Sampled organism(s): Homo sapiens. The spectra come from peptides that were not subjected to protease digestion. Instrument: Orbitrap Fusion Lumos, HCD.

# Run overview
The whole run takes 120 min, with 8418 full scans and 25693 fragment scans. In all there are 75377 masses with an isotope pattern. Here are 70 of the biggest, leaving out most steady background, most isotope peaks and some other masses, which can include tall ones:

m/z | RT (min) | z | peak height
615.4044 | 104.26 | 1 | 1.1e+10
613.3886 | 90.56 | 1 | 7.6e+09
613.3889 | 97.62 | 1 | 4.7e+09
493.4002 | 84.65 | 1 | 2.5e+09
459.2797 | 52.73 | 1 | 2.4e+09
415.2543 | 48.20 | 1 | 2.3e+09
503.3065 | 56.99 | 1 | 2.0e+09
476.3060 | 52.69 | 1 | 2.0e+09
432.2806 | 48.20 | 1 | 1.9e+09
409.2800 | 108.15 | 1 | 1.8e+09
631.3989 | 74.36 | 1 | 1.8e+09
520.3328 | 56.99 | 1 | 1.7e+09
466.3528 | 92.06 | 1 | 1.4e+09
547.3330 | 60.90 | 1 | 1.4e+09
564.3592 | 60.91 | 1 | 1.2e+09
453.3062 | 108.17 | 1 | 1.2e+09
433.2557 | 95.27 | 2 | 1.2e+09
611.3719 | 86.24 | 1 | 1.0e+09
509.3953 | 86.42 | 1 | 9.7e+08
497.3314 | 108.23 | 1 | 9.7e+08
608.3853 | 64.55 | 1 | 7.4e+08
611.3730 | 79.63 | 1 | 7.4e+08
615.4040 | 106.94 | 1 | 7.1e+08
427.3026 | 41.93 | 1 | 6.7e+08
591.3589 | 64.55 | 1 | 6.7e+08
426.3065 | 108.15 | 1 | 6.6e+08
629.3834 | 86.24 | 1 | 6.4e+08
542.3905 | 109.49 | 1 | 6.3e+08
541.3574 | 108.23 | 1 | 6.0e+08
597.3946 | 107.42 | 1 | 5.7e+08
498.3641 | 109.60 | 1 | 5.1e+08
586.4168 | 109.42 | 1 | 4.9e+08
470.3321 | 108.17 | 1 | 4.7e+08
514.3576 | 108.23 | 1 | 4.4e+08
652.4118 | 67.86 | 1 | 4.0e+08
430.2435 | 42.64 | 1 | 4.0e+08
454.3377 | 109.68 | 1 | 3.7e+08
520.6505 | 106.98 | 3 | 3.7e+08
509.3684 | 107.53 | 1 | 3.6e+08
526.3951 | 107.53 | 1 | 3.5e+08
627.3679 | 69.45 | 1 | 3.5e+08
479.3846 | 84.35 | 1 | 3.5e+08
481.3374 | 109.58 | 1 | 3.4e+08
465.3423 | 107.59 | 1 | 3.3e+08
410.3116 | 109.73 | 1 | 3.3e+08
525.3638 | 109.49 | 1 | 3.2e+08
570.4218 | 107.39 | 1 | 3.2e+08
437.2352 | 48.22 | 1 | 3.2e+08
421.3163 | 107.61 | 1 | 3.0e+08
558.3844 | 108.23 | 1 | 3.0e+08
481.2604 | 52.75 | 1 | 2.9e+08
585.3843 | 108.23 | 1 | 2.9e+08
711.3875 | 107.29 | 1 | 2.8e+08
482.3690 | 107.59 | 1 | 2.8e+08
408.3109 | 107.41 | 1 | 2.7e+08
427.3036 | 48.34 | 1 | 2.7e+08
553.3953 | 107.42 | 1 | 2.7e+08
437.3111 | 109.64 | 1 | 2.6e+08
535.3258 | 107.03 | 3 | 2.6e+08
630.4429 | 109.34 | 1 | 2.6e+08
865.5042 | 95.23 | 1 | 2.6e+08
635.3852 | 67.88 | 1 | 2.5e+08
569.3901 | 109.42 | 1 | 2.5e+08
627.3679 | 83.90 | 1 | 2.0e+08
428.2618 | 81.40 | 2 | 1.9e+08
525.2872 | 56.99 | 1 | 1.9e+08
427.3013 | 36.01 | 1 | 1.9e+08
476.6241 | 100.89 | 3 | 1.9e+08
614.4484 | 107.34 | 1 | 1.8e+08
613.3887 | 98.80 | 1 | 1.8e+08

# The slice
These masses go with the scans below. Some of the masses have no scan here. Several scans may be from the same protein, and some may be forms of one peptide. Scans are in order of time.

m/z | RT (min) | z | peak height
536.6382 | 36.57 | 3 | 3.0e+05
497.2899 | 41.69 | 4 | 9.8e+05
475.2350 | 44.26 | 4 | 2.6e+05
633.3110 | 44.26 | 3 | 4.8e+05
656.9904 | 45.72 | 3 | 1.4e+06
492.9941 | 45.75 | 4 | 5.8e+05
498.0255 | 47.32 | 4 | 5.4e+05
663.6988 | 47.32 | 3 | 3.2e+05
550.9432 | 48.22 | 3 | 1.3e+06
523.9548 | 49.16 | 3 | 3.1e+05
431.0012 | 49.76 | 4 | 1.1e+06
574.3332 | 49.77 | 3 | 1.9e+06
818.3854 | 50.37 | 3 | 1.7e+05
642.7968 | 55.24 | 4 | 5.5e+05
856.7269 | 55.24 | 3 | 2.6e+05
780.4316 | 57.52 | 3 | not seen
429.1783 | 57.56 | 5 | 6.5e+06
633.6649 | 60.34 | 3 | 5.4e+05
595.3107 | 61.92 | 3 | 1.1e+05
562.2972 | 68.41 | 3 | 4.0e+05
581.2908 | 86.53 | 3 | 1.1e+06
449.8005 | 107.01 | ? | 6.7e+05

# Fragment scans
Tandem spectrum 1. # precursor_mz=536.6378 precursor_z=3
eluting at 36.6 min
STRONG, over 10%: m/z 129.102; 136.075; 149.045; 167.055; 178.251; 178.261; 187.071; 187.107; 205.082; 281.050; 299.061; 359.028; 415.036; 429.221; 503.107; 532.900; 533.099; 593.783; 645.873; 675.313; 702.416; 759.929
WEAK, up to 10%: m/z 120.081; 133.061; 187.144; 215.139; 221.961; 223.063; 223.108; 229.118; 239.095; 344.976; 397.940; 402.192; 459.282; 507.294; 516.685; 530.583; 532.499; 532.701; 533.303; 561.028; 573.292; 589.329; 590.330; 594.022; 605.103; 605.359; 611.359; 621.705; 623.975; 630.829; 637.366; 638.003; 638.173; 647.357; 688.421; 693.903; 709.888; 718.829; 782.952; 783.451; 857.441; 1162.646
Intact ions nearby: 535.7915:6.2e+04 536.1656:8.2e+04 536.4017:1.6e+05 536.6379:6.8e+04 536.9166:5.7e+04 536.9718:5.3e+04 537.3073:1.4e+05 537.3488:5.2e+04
What it could be:
  KLNAYKTKETLLDA	0.90
Protein: Collagen alpha-1(XIV) chain (COL14A1, Q05707)
Explained peaks:
136.08  immonium Y
187.07  y2-H2O
205.08  y2
589.33  b10++
590.33  b5
637.37  b11-NH3++
645.87  b11++
693.90  b12-NH3++
702.42  b12++
759.93  b13++

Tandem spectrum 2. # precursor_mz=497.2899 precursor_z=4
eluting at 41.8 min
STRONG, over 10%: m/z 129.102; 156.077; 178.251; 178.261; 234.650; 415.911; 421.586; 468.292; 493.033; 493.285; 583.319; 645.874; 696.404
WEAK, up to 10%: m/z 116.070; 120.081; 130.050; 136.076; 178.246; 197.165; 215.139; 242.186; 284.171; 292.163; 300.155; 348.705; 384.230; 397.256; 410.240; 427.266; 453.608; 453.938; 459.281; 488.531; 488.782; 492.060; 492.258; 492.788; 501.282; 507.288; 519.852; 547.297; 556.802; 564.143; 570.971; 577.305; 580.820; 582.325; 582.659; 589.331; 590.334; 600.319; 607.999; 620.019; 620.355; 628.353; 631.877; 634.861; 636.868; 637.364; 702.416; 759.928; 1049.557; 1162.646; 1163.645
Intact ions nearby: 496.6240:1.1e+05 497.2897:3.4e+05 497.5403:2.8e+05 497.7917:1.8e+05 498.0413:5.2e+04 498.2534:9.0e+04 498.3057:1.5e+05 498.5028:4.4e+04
Compared with scan 1, the neutral mass is about 378.24 Da heavier. Recurring here: scan 1's b5, b10++, b11++, b12++ and b13++. Moved by the same mass: scan 1's y2 to 583.32 (y5 here).
What it could be:
  KLNAYKTKETLLDAIKH	0.99
Protein: Collagen alpha-1(XIV) chain (COL14A1, Q05707)
Explained peaks:
136.08  immonium Y
156.08  y1
215.14  internal TL
234.65  y4++
242.19  b2
284.17  y2
292.16  y5++
300.16  internal LDA
348.71  y6++
397.26  y3
410.24  b7++
427.27  b4
468.29  y4
492.79  prec-H2O++++
493.03  prec-NH3++++
493.29  prec-NH3++++ isotope
580.82  b10-NH3++
582.33  y15+++
582.66  y15+++ isotope
583.32  y5
589.33  b10++
590.33  b5
620.02  y16+++
620.36  y16+++ isotope
634.86  y11++
636.87  b11-H2O++
637.36  b11-NH3++
645.87  b11++
696.40  y6
702.42  b12++
759.93  b13++

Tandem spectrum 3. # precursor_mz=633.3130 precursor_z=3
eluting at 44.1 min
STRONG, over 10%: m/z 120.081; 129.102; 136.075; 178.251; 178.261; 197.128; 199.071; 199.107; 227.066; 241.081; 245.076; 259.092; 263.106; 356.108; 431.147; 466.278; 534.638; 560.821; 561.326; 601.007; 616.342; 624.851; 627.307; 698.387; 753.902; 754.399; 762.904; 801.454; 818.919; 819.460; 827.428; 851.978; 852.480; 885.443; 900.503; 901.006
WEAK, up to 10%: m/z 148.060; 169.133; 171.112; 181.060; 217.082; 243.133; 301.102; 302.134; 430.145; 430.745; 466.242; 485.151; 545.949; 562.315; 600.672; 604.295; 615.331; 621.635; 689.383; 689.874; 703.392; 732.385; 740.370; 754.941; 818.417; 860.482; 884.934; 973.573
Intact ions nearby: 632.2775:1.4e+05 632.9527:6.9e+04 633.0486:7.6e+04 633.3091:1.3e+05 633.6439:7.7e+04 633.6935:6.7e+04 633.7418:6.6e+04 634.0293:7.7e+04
What it could be:
  EDEEFQFIKKAKEQE	0.99
Protein: Microfibrillar-associated protein 1 (MFAP1, P55081)
Explained peaks:
120.08  immonium F
148.06  y1
217.08  a2
227.07  b2-H2O
245.08  b2
259.09  y2-NH3
356.11  b3-H2O
430.75  y7++
485.15  b4-H2O
560.82  y9++
561.33  y9++ isotope
604.30  y5
616.34  y10-NH3++
624.85  y10++
627.31  prec-H2O+++
689.38  y11-H2O++
689.87  y11-NH3++
698.39  y11++
732.39  y6
753.90  y12-H2O++
754.40  y12-NH3++
762.90  y12++
818.42  y13-H2O++
818.92  y13-NH3++
827.43  y13++
860.48  y7
884.93  y14++
885.44  y14++ isotope
973.57  y8

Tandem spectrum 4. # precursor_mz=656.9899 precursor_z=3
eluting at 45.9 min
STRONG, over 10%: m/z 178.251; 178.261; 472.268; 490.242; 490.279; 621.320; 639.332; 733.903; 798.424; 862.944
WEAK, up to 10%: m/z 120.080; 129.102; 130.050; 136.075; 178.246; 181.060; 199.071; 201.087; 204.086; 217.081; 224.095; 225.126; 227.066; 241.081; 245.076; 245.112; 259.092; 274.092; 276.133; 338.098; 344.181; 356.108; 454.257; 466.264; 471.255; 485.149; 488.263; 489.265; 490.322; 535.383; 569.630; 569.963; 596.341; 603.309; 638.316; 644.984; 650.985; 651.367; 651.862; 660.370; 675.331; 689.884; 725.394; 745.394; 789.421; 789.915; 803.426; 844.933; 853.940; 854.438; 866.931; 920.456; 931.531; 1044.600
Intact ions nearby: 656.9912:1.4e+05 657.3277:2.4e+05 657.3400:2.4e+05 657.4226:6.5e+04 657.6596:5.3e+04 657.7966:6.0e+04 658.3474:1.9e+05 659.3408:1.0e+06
Relative to scan 3, the neutral mass is about 71.03 Da heavier. Shared peaks include that scan's b2. Moved by the same mass, divided by the ion's charge: scan 3's y5 to 675.33 (y6 here), y6 to 803.43 (y7 here), y7++ to 466.26 (y8++ here), y8 to 1044.60 (y9 here), y9++ to 596.34 (y10++ here).
What it could be:
  EDEEFQFIKKAKEQEA	0.99
Protein: Microfibrillar-associated protein 1 (MFAP1, P55081)
Explained peaks:
120.08  immonium F
201.09  y2-H2O
217.08  a2
227.07  b2-H2O
245.08  b2
356.11  b3-H2O
466.26  y8++
485.15  b4-H2O
596.34  y10++
650.99  prec-H2O+++
651.37  y11-H2O++
651.86  y11-NH3++
660.37  y11++
675.33  y6
725.39  y12-NH3++
733.90  y12++
789.42  y13-H2O++
789.92  y13-NH3++
798.42  y13++
803.43  y7
853.94  y14-H2O++
854.44  y14-NH3++
862.94  y14++
866.93  b14-H2O++
920.46  y15++
1044.60  y9

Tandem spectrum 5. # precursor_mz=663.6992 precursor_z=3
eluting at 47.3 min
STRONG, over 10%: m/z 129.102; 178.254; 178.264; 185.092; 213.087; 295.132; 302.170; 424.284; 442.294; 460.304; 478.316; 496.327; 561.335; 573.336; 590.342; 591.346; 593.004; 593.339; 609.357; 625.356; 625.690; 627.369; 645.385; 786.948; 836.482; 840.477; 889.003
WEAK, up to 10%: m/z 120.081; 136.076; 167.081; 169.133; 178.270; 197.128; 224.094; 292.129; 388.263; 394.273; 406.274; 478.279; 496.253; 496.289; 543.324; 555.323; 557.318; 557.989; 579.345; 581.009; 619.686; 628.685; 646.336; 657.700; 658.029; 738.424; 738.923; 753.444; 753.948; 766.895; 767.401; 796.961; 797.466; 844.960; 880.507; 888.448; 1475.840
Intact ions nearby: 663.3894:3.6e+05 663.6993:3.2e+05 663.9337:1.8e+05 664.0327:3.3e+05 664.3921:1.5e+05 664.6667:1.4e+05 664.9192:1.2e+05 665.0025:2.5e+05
What it could be:
  DPPSSPVKGYRIVYKPVS	0.90
Protein: Collagen alpha-1(XIV) chain (COL14A1, Q05707)
Explained peaks:
136.08  immonium Y
185.09  a2
213.09  b2
292.13  b3-H2O
302.17  y3
593.00  y16+++
593.34  y16+++ isotope
625.36  y17+++
625.69  y17+++ isotope
657.70  prec-H2O+++
658.03  prec-H2O+++ isotope
753.44  y13++
753.95  y13++ isotope
796.96  y14++
797.47  y14++ isotope
840.48  y15++
889.00  y16++

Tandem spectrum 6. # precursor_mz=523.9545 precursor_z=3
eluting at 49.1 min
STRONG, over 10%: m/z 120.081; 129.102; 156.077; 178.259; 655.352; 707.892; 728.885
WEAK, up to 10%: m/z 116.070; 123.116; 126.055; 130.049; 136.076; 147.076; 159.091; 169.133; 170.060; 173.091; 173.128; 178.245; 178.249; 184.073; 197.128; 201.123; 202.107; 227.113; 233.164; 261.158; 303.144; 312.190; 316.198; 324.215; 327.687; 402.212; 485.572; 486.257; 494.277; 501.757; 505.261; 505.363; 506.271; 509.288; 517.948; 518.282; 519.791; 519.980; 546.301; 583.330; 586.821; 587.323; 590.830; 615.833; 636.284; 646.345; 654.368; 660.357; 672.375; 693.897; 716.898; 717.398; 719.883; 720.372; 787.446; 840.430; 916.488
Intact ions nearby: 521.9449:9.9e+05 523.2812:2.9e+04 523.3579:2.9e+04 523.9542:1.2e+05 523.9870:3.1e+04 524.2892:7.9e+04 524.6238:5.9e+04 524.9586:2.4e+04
What it could be:
  IFERIAGEASRLAH	0.99
Protein: Histone H2B type 1-C/E/F/G/I (H2BC4, P62807) (or a close relative)
Explained peaks:
120.08  immonium F
156.08  y1
227.11  y2
233.16  a2
261.16  b2
327.69  y6++
486.26  y13+++
517.95  prec-H2O+++
518.28  prec-NH3+++
546.30  b4
583.33  y5
590.83  y11++
615.83  b11++
646.35  y12-H2O++
654.37  y6
655.35  y12++
672.38  b12++
707.89  b13++
719.88  y13-H2O++
720.37  y13-NH3++
728.89  y13++
787.45  b7
840.43  y8
916.49  b8

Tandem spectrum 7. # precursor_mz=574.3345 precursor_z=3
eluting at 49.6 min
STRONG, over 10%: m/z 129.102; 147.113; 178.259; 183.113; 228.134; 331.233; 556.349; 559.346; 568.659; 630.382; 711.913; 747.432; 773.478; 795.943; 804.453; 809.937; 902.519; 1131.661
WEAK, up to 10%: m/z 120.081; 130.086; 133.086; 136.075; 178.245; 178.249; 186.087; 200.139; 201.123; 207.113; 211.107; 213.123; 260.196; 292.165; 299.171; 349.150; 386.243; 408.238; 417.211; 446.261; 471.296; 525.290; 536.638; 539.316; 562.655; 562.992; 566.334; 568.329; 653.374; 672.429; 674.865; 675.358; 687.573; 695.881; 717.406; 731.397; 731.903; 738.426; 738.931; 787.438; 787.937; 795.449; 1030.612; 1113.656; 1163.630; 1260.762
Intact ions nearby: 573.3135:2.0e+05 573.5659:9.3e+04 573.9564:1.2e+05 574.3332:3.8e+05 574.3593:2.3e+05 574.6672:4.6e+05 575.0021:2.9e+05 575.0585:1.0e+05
What it could be:
  LNAYKTKETLLDAIK	0.99
Protein: Collagen alpha-1(XIV) chain (COL14A1, Q05707)
Explained peaks:
129.10  y1-H2O
130.09  y1-NH3
136.08  immonium Y
147.11  y1
186.09  internal NA
200.14  a2
211.11  b2-NH3
228.13  b2
260.20  y2
292.17  internal YK
299.17  b3
331.23  y3
349.15  internal NAY
446.26  y4
525.29  b9++
536.64  y14+++
559.35  y5
566.33  y10++
568.33  prec-H2O+++
568.66  prec-NH3+++
630.38  y11++
672.43  y6
695.88  b12++
711.91  y12++
731.40  b13++
731.90  b13++ isotope
738.43  y13-H2O++
738.93  y13-H2O++ isotope
747.43  y13++
773.48  y7
787.94  b14++
795.45  y14-H2O++
795.94  y14-NH3++
804.45  y14++
902.52  y8
1030.61  y9
1113.66  y10-H2O
1131.66  y10

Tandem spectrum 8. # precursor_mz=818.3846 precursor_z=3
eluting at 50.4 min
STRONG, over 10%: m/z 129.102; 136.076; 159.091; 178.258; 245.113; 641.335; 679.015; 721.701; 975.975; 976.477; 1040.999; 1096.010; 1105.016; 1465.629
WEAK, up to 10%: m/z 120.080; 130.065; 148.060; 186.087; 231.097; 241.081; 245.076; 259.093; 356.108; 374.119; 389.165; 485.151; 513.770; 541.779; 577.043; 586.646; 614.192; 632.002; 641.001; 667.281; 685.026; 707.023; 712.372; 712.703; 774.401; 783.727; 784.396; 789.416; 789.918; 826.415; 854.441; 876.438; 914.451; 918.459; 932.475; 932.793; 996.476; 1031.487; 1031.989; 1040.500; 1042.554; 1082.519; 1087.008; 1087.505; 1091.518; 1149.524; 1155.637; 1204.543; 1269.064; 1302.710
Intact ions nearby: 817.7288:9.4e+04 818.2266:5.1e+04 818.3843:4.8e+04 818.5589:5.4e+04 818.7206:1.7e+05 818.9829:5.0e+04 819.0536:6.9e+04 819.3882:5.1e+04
What it could be:
  EEDEEFQFIKKAKEQEAEPE	0.90
Protein: Microfibrillar-associated protein 1 (MFAP1, P55081)
Explained peaks:
120.08  immonium F
148.06  y1
231.10  a2
241.08  b2-H2O
245.11  y2
259.09  b2
356.11  b3-H2O
374.12  b3
485.15  b4-H2O
614.19  b5-H2O
876.44  b14++
996.48  b16-NH3++
1031.49  b17-H2O++
1031.99  b17-NH3++
1040.50  b17++
1041.00  b17++ isotope
1096.01  b18-H2O++
1105.02  b18++

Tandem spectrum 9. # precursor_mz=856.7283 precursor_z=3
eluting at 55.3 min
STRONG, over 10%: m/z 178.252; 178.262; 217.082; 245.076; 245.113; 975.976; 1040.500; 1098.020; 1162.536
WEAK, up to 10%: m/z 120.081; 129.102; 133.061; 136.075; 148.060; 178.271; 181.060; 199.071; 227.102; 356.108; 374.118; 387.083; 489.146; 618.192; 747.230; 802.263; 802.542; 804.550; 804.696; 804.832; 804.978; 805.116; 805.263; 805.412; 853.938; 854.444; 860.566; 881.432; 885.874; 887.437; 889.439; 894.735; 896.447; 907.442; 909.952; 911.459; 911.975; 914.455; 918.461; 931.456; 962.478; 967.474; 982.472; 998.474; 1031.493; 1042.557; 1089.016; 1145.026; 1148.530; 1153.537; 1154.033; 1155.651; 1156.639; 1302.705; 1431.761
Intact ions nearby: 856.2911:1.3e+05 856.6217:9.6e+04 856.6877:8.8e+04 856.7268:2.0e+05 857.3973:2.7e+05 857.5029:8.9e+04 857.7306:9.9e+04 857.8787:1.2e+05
Against scan 8, the neutral mass is about 115.03 Da heavier. Shared peaks include scan 8's y1 and y2. Moved by the same mass, divided by the ion's charge: that scan's b2 to 374.12 (b3 here), b3 to 489.15 (b4 here), b17++ to 1098.02 (b18++ here), b18++ to 1162.54 (b19++ here).
What it could be:
  DEEDEEFQFIKKAKEQEAEPE	0.90
Protein: Microfibrillar-associated protein 1 (MFAP1, P55081)
Explained peaks:
120.08  immonium F
148.06  y1
217.08  a2
227.10  y2-H2O
245.08  b2
245.11  y2
356.11  b3-H2O
374.12  b3
489.15  b4
618.19  b5
747.23  b6
911.46  y15++
967.47  y16-NH3++
975.98  y16++
1031.49  y17-H2O++
1040.50  y17++
1089.02  b18-H2O++
1098.02  b18++
1153.54  b19-H2O++
1154.03  b19-NH3++
1162.54  b19++

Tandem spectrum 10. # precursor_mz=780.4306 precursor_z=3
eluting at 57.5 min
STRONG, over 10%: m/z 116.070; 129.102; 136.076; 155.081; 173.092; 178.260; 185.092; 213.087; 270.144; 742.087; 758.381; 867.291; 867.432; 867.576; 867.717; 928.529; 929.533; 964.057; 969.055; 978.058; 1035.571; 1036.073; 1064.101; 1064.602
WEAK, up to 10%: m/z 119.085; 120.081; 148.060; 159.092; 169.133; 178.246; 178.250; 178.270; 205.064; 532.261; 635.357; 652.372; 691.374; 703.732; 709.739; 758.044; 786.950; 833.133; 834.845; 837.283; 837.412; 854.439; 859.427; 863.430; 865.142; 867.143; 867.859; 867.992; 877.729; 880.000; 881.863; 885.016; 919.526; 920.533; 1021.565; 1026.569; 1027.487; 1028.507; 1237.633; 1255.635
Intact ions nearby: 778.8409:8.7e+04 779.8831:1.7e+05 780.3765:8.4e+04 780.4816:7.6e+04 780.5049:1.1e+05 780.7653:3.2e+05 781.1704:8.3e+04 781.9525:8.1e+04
Compared with scan 5, the neutral mass is about 350.19 Da heavier. The peaks in common include scan 5's b2. Shifted by that mass, divided by the ion's charge: scan 5's y3 to 652.37 (y7 here), y16++ to 1064.10 (y20++ here), y16+++ to 709.74 (y20+++ here), y17+++ to 742.09 (y21+++ here).
What it could be:
  DPPSSPVKGYRIVYKPVSVPGP	0.90
Protein: Collagen alpha-1(XIV) chain (COL14A1, Q05707)
Explained peaks:
116.07  y1
136.08  immonium Y
155.08  y2-H2O
173.09  y2
185.09  a2
213.09  b2
270.14  y3
652.37  y7
709.74  y20+++
742.09  y21+++
1026.57  b19-H2O++
1028.51  b10
1035.57  b19++
1036.07  b19++ isotope
1064.10  y20++
1064.60  y20++ isotope

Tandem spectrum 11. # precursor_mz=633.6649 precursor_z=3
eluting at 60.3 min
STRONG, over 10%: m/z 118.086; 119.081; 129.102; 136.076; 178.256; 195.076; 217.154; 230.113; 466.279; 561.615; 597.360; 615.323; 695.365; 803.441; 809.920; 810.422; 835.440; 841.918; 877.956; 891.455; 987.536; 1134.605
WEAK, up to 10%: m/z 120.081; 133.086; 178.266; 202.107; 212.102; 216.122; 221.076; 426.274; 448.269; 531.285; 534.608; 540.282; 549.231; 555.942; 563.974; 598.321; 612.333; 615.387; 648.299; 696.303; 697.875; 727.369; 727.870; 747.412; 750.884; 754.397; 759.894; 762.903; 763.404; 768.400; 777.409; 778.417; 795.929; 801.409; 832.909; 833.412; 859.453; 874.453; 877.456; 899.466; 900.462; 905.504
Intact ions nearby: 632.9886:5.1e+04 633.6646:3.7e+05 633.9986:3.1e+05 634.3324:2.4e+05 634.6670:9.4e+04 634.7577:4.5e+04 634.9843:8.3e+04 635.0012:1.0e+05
What it could be:
  TQNNFRLLFKGSEM[Oxidation]VV	0.99
Protein: Inter-alpha-trypsin inhibitor heavy chain H4 (ITIH4, Q14624)
Explained peaks:
118.09  y1
120.08  immonium F
212.10  b2-H2O
217.15  y2
230.11  b2
612.33  prec-CH4SO+++
695.37  b12-NH3++
759.89  b13-NH3++
768.40  b13++
778.42  y13++
803.44  y14-CH4SO++
832.91  b14-H2O++
833.41  b14-NH3++
835.44  y14++
841.92  b14++
874.45  b7
891.46  b15++
899.47  y15++
987.54  b8
1134.61  b9

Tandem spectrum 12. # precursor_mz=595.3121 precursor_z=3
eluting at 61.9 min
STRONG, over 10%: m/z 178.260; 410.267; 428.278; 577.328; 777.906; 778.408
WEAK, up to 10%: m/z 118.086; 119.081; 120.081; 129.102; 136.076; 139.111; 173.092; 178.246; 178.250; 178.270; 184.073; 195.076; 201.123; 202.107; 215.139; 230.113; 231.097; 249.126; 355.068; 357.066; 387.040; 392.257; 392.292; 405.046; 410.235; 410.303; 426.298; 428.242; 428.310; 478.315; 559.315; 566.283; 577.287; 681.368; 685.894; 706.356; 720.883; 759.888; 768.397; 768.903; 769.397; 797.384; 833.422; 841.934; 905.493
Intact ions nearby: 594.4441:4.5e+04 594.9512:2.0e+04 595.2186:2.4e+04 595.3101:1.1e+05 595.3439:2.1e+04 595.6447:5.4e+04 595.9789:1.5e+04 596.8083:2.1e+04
Against scan 11, the neutral mass is about 115.06 Da lighter. Shared peaks include scan 11's b2, b13++ and y1. Shifted by that mass, divided by the ion's charge: scan 11's y13++ to 720.88 (y12++ here), y14++ to 777.91 (y13++ here), y15++ to 841.93 (y14++ here).
What it could be:
  TQNNFRLLFKGSEMV	0.90
Protein: Inter-alpha-trypsin inhibitor heavy chain H4 (ITIH4, Q14624)
Explained peaks:
118.09  y1
120.08  immonium F
230.11  b2
249.13  y2
720.88  y12++
759.89  b13-NH3++
768.40  b13++
768.90  y13-H2O++
769.40  y13-NH3++
777.91  y13++
778.41  y13++ isotope
797.38  y7
833.42  y14-NH3++
841.93  y14++

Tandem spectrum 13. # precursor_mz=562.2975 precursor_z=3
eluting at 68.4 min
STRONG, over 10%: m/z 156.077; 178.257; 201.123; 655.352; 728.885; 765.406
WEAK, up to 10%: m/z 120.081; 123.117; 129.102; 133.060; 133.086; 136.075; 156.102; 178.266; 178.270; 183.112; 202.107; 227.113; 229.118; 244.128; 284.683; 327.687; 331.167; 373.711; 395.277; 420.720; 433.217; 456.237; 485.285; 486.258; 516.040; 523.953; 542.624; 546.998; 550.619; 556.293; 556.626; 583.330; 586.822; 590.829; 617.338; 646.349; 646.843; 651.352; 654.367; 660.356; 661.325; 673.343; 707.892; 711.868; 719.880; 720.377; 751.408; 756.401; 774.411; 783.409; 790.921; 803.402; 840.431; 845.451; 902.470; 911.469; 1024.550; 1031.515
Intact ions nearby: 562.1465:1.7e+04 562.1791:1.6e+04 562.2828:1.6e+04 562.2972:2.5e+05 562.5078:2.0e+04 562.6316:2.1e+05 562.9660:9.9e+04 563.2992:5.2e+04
Compared with scan 6, the neutral mass is about 115.03 Da heavier. The peaks in common include that scan's y5, y6, y6++, y8, y11++, y12++, y13++ and y13+++. Moved by the same mass, divided by the ion's charge: scan 6's b4 to 661.33 (b5 here), b7 to 902.47 (b8 here), b8 to 1031.52 (b9 here), b11++ to 673.34 (b12++ here), b13++ to 765.41 (b14++ here).
What it could be:
  DIFERIAGEASRLAH	0.99
Protein: Histone H2B type 1-C/E/F/G/I (H2BC4, P62807) (or a close relative)
Explained peaks:
120.08  immonium F
156.08  y1
201.12  a2
227.11  y2
229.12  b2
327.69  y6++
331.17  b5++
420.72  y8++
433.22  internal FER
456.24  y9++
486.26  y13+++
523.95  y14+++
556.29  prec-H2O+++
556.63  prec-NH3+++
583.33  y5
590.83  y11++
646.35  y12-H2O++
646.84  y12-NH3++
654.37  y6
655.35  y12++
661.33  b5
673.34  b12++
719.88  y13-H2O++
720.38  y13-NH3++
728.89  y13++
756.40  b6-H2O
765.41  b14++
774.41  b6
783.41  y7
840.43  y8
845.45  b7
902.47  b8
911.47  y9
1024.55  y10
1031.52  b9

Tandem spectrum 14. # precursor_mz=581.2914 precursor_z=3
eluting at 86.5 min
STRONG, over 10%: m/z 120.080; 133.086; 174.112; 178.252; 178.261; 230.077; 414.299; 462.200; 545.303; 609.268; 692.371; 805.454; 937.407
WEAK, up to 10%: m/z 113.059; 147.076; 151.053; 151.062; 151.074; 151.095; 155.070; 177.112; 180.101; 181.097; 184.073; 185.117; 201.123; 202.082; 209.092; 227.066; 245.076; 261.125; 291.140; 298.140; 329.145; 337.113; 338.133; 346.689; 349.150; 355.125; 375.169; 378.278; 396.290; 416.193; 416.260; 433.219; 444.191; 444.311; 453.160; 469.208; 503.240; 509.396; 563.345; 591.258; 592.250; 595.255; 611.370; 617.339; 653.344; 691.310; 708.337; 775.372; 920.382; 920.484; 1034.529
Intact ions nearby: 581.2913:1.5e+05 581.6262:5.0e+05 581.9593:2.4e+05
What it could be:
  IM[Oxidation]NSFVNDIFERIAG	0.99
Protein: Histone H2B type 1-C/E/F/G/I (H2BC4, P62807) (or a close relative)
Explained peaks:
120.08  immonium F
147.08  y2
184.07  internal NS-H2O
202.08  internal NS
230.08  internal ND
261.13  b2
329.15  internal VND
346.69  y6++
349.15  internal NSF
375.17  b3
416.26  y4
433.22  internal FER
444.19  b4-H2O
462.20  b4
545.30  y5
591.26  b5-H2O
609.27  b5
691.31  b6-NH3
692.37  y6
708.34  b6
805.45  y7
920.38  b8-NH3
920.48  y8
937.41  b8
1034.53  y9

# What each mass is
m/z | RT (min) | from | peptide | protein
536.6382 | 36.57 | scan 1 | KLNAYKTKETLLDA | COL14A1
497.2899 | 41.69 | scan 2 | KLNAYKTKETLLDAIKH | COL14A1
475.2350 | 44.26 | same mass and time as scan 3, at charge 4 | EDEEFQFIKKAKEQE | MFAP1
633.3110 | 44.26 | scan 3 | EDEEFQFIKKAKEQE | MFAP1
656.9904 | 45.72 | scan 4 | EDEEFQFIKKAKEQEA | MFAP1
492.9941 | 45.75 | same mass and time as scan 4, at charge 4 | EDEEFQFIKKAKEQEA | MFAP1
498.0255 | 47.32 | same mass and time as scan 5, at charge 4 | DPPSSPVKGYRIVYKPVS | COL14A1
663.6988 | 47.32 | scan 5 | DPPSSPVKGYRIVYKPVS | COL14A1
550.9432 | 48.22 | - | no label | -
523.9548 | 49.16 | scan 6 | IFERIAGEASRLAH | H2BC4 (or a close relative)
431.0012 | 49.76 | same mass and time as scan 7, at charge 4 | LNAYKTKETLLDAIK | COL14A1
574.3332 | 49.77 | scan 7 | LNAYKTKETLLDAIK | COL14A1
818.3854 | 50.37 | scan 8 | EEDEEFQFIKKAKEQEAEPE | MFAP1
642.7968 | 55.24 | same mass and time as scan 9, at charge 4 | DEEDEEFQFIKKAKEQEAEPE | MFAP1
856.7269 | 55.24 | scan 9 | DEEDEEFQFIKKAKEQEAEPE | MFAP1
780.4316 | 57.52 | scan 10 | DPPSSPVKGYRIVYKPVSVPGP | COL14A1
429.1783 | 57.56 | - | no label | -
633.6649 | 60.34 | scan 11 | TQNNFRLLFKGSEM[Oxidation]VV | ITIH4
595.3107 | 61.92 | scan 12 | TQNNFRLLFKGSEMV | ITIH4
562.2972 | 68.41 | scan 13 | DIFERIAGEASRLAH | H2BC4 (or a close relative)
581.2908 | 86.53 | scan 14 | IM[Oxidation]NSFVNDIFERIAG | H2BC4 (or a close relative)
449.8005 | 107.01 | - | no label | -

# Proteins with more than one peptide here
- Scans 1, 2, 5, 7 and 10: 5 peptides of Collagen alpha-1(XIV) chain (COL14A1, Q05707). These scans cover residues 850-871 and 1086-1102 of its 1796 residues.
- Scans 3, 4, 8 and 9: 4 peptides of Microfibrillar-associated protein 1 (MFAP1, P55081). These scans cover residues 54-74 of its 439 residues.
- Scans 6, 13 and 14: 3 peptides of Histone H2B type 1-C/E/F/G/I (H2BC4, P62807). These scans cover residues 62-83 of its 126 residues. Each could also come from a close relative.
- Scans 11 and 12: 2 peptides of Inter-alpha-trypsin inhibitor heavy chain H4 (ITIH4, Q14624). These scans cover residues 478-493 of its 930 residues.